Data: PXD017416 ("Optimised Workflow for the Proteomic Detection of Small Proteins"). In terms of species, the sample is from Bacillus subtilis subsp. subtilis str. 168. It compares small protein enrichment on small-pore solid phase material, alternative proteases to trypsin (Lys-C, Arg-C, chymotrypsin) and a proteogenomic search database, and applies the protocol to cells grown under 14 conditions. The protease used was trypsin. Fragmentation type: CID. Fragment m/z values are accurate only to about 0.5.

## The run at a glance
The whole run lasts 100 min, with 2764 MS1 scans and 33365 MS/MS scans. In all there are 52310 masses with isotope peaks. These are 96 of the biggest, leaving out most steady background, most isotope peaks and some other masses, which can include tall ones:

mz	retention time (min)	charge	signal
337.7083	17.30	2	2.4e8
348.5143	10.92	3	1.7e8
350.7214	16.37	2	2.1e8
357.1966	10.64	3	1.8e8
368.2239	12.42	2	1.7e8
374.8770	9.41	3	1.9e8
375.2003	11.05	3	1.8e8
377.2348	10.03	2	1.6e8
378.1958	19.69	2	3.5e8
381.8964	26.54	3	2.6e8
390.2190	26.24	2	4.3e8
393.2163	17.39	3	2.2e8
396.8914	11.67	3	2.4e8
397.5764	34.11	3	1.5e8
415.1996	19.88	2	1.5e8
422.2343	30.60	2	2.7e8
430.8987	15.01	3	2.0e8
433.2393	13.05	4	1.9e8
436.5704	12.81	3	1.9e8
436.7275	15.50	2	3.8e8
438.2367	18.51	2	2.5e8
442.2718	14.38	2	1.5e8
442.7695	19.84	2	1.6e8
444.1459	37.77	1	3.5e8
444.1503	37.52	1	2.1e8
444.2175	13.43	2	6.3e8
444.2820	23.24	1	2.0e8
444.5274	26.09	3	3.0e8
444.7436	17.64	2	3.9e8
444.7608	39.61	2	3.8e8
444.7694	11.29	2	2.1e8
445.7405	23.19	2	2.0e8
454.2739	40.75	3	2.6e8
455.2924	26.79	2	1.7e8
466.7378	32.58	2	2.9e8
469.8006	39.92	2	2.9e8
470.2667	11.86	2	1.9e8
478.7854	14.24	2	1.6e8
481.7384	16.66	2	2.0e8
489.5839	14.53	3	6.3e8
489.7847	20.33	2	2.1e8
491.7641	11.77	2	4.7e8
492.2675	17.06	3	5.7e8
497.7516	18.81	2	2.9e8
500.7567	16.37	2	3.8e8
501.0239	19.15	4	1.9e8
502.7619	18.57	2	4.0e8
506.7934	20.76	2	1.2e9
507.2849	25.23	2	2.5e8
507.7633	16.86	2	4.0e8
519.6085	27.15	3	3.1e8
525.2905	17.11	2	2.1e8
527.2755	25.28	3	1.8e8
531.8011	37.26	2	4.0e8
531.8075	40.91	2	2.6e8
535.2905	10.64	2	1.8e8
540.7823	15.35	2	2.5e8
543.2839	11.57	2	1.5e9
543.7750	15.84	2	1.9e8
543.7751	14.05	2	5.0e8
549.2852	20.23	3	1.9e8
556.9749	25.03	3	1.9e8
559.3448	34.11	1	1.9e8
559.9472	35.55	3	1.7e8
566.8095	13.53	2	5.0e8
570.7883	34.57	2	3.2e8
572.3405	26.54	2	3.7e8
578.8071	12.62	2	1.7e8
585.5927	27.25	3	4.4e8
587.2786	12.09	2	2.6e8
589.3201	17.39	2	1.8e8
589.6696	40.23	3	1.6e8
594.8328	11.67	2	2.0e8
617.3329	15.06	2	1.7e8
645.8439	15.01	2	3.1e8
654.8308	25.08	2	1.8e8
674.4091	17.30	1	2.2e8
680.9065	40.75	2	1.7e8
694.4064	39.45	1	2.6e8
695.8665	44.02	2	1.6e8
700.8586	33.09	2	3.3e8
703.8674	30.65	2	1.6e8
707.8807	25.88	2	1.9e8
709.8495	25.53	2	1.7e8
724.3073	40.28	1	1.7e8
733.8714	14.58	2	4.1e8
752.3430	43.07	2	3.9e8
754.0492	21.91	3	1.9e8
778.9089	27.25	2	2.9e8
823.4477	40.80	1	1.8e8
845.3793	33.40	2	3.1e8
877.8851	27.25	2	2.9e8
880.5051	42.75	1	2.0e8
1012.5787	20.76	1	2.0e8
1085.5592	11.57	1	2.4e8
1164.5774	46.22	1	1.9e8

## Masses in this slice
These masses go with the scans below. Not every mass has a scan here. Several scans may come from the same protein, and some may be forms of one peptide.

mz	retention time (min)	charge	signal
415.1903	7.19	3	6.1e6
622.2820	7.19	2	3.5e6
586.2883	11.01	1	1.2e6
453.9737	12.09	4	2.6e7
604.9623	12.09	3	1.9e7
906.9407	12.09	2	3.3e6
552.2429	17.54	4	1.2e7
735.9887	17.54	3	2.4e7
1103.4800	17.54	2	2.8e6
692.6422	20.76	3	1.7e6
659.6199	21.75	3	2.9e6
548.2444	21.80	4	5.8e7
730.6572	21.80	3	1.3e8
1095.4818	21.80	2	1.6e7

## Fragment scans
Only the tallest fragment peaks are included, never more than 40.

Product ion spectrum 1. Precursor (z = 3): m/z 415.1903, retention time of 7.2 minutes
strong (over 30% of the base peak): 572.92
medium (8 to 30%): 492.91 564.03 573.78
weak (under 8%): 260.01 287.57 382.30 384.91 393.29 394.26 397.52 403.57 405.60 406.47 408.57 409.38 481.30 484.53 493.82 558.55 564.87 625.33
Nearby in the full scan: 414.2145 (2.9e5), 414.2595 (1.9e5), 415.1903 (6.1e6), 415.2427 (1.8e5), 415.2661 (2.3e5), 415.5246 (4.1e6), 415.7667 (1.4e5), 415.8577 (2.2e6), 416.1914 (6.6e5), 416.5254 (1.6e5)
Plausible peptides:
1. VC[Carbamidomethyl]KAC[Carbamidomethyl]GSYNGK: 0.99
From: Large ribosomal subunit protein bL32 (rpmF, O34687)
Ion assignments: 260.01 b2; 492.91 y9^2; 564.03 y10-18^2; 572.92 y10^2; 625.33 y6

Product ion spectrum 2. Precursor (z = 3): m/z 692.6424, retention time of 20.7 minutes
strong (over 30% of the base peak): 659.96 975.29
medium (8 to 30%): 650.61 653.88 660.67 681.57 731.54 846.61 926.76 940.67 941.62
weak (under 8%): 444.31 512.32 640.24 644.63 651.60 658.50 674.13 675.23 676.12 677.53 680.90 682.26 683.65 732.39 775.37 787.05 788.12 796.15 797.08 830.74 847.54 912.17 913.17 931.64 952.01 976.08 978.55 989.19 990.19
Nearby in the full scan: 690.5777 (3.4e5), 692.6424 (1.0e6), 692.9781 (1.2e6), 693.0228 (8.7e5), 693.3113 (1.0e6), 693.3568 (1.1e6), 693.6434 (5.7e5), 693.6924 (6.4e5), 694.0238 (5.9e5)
Plausible peptides:
1. VPGMTEC[Carbamidomethyl]PSC[Carbamidomethyl]GEMKLSHR: 0.99
From: Large ribosomal subunit protein bL32 (rpmF, O34687)
Ion assignments: 512.32 y4; 640.24 y5; 659.96 y17^3; 731.54 y12^2; 775.37 b7; 846.61 y14^2; 940.67 y16^2

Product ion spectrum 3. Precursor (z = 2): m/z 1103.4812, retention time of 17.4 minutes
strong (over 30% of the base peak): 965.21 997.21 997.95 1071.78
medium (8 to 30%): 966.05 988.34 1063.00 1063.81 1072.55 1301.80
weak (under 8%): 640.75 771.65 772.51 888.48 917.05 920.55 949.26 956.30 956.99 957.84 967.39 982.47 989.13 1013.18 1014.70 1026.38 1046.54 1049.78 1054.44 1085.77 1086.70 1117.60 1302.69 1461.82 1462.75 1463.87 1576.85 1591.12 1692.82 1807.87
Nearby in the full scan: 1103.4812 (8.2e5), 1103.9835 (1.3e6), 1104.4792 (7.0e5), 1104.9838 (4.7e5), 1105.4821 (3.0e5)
Plausible peptides:
1. NVPGM[Oxidation]TEC[Carbamidomethyl]PSC[Carbamidomethyl]GEMKLSHR: 0.95
From: Large ribosomal subunit protein bL32 (rpmF, O34687)
Ion assignments: 771.65 y6; 888.48 b8-17; 957.84 y8; 988.34 y17-18^2; 997.21 y17^2; 1046.54 y18^2; 1301.80 y11; 1302.69 y11+i; 1461.82 y12; 1462.75 y12+i; 1807.87 b16

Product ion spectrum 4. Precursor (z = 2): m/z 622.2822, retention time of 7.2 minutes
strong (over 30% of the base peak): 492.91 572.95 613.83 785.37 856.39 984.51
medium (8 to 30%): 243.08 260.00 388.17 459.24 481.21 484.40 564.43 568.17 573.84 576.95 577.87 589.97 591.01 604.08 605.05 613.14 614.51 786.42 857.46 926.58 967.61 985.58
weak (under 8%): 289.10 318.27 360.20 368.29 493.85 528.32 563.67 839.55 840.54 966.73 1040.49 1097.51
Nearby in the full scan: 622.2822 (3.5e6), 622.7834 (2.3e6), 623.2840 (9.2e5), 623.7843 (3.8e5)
Same neutral mass as scan 1, at another charge and at about the same time. Shared peaks include that scan's b2, y9^2 and y10^2.
Plausible peptides:
1. VC[Carbamidomethyl]KAC[Carbamidomethyl]GSYNGK: 0.99
From: Large ribosomal subunit protein bL32 (rpmF, O34687)
Ion assignments: 243.08 b2-17; 260.00 b2; 318.27 y3; 360.20 a3; 388.17 b3; 459.24 b4; 481.21 y4; 492.91 y9^2; 563.67 y10-18^2; 568.17 y5; 572.95 y10^2; 613.14 precursor-18^2; 785.37 y7; 786.42 y7+i; 856.39 y8; 857.46 y8+i; 984.51 y9; 985.58 y9+i; 1040.49 b9; 1097.51 b10

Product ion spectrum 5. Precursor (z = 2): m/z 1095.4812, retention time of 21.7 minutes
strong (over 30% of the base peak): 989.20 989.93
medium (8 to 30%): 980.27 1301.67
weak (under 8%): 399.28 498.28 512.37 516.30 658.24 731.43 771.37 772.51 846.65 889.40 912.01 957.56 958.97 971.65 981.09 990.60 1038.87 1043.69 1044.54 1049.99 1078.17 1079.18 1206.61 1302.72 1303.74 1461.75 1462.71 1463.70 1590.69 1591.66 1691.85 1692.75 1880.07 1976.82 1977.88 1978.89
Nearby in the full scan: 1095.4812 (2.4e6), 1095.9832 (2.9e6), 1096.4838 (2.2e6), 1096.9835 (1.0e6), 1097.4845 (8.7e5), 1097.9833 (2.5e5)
Relative to scan 3, this peptide measures about 16.00 Da lighter. Recurring here: scan 3's y6, y8, y11 and y12. Shifted by that mass, divided by the ion's charge: scan 3's y17^2 to 989.20, y18^2 to 1038.87.
Plausible peptides:
1. NVPGMTEC[Carbamidomethyl]PSC[Carbamidomethyl]GEMKLSHR: 0.99
From: Large ribosomal subunit protein bL32 (rpmF, O34687)
Ion assignments: 399.28 y3; 512.37 y4; 771.37 y6; 772.51 y6+i; 846.65 y14^2; 889.40 b8; 957.56 y8; 980.27 y17-18^2; 989.20 y17^2; 1038.87 y18^2; 1301.67 y11; 1302.72 y11+i; 1461.75 y12; 1462.71 y12+i

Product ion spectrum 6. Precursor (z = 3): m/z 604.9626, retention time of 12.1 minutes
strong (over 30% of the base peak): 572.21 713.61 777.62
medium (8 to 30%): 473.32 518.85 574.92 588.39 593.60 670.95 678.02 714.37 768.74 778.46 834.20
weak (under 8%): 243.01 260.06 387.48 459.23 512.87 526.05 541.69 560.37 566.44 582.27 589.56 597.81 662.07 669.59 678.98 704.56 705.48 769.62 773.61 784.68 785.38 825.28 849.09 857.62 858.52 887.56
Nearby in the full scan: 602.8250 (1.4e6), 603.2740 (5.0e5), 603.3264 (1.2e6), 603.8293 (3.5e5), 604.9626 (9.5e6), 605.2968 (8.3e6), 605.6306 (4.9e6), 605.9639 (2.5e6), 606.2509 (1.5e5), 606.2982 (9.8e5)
Relative to scan 4, the neutral mass is about 569.32 Da heavier. The peaks in common include that scan's b2 and b4. Shifted by that mass, divided by the ion's charge: scan 4's y3 to 887.56 (y8 here), y9^2 to 777.62 (y14^2 here), y10^2 to 857.62 (y15^2 here).
Plausible peptides:
1. VC[Carbamidomethyl]KAC[Carbamidomethyl]GSYNGKDINVK: 0.99
From: Large ribosomal subunit protein bL32 (rpmF, O34687)
Ion assignments: 260.06 b2; 459.23 b4; 473.32 y4; 518.85 y14^3; 526.05 y9^2; 572.21 y15^3; 588.39 y5; 589.56 y5+i; 597.81 y11^2; 670.95 b12^2; 678.02 y12^2; 713.61 y13^2; 768.74 y14-18^2 or y14-17^2; 773.61 y7; 777.62 y14^2; 834.20 b15^2; 857.62 y15^2; 887.56 y8

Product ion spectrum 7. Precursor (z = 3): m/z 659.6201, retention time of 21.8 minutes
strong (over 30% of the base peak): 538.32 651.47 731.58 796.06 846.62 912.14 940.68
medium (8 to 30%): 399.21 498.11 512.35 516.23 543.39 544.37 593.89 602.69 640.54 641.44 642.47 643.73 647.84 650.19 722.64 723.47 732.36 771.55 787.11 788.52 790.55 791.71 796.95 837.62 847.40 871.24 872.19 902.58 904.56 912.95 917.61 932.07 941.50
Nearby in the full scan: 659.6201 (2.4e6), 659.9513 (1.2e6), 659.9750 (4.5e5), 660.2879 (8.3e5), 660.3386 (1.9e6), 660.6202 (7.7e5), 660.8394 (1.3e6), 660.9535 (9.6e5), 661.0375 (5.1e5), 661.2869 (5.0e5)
Against scan 2, the neutral mass is about 99.07 Da lighter. The peaks in common include that scan's y4, y5, y12^2, y14^2 and y16^2.
Plausible peptides:
1. PGMTEC[Carbamidomethyl]PSC[Carbamidomethyl]GEMKLSHR: 0.99
From: Large ribosomal subunit protein bL32 (rpmF, O34687)
Ion assignments: 399.21 y3; 512.35 y4; 516.23 b5; 640.54 y5; 651.47 y11^2; 731.58 y12^2; 771.55 y6; 796.06 y13^2; 846.62 y14^2; 912.14 y15^2; 940.68 y16^2

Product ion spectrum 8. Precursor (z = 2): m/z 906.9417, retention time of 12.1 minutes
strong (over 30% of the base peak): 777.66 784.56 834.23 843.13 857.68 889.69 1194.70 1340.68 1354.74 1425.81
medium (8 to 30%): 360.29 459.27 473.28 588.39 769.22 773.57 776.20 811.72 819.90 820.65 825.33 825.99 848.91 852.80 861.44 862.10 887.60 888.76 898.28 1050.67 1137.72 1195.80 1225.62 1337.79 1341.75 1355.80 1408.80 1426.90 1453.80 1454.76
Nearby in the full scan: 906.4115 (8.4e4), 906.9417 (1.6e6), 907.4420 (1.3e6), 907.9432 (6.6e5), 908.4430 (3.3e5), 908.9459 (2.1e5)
The same neutral mass as scan 6, in a different charge state and at about the same time. The peaks in common include that scan's b4, b15^2, y4, y5, y7, y8, y14^2 and y15^2.
Plausible peptides:
1. VC[Carbamidomethyl]KAC[Carbamidomethyl]GSYNGKDINVK: 0.99
From: Large ribosomal subunit protein bL32 (rpmF, O34687)
Ion assignments: 360.29 y3 or a3; 459.27 b4; 473.28 y4; 588.39 y5; 773.57 y7; 777.66 y14^2; 784.56 b14^2; 834.23 b15^2; 857.68 y15^2; 887.60 y8; 898.28 precursor-18^2; 1050.67 y9; 1137.72 y10; 1194.70 y11; 1195.80 y11+i; 1225.62 b11; 1337.79 y12-17; 1340.68 b12; 1341.75 b12+i; 1354.74 y12; 1355.80 y12+i; 1408.80 y13-17; 1425.81 y13; 1426.90 y13+i; 1453.80 b13; 1454.76 b13+i

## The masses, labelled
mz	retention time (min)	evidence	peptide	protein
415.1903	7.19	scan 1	VC[Carbamidomethyl]KAC[Carbamidomethyl]GSYNGK	rpmF
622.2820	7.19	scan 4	VC[Carbamidomethyl]KAC[Carbamidomethyl]GSYNGK	rpmF
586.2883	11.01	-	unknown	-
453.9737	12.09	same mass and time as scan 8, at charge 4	VC[Carbamidomethyl]KAC[Carbamidomethyl]GSYNGKDINVK	rpmF
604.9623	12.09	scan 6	VC[Carbamidomethyl]KAC[Carbamidomethyl]GSYNGKDINVK	rpmF
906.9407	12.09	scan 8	VC[Carbamidomethyl]KAC[Carbamidomethyl]GSYNGKDINVK	rpmF
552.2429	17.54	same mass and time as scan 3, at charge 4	NVPGM[Oxidation]TEC[Carbamidomethyl]PSC[Carbamidomethyl]GEMKLSHR	rpmF
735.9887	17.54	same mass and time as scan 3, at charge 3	NVPGM[Oxidation]TEC[Carbamidomethyl]PSC[Carbamidomethyl]GEMKLSHR	rpmF
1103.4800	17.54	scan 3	NVPGM[Oxidation]TEC[Carbamidomethyl]PSC[Carbamidomethyl]GEMKLSHR	rpmF
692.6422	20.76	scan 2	VPGMTEC[Carbamidomethyl]PSC[Carbamidomethyl]GEMKLSHR	rpmF
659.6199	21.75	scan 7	PGMTEC[Carbamidomethyl]PSC[Carbamidomethyl]GEMKLSHR	rpmF
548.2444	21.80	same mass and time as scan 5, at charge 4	NVPGMTEC[Carbamidomethyl]PSC[Carbamidomethyl]GEMKLSHR	rpmF
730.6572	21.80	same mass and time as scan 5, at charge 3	NVPGMTEC[Carbamidomethyl]PSC[Carbamidomethyl]GEMKLSHR	rpmF
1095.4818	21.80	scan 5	NVPGMTEC[Carbamidomethyl]PSC[Carbamidomethyl]GEMKLSHR	rpmF

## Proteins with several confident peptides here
- Scans 1, 2, 3, 4, 5, 6, 7 and 8: 5 peptides of Large ribosomal subunit protein bL32 (rpmF, O34687). These scans cover residues 23-57 of its 59 residues.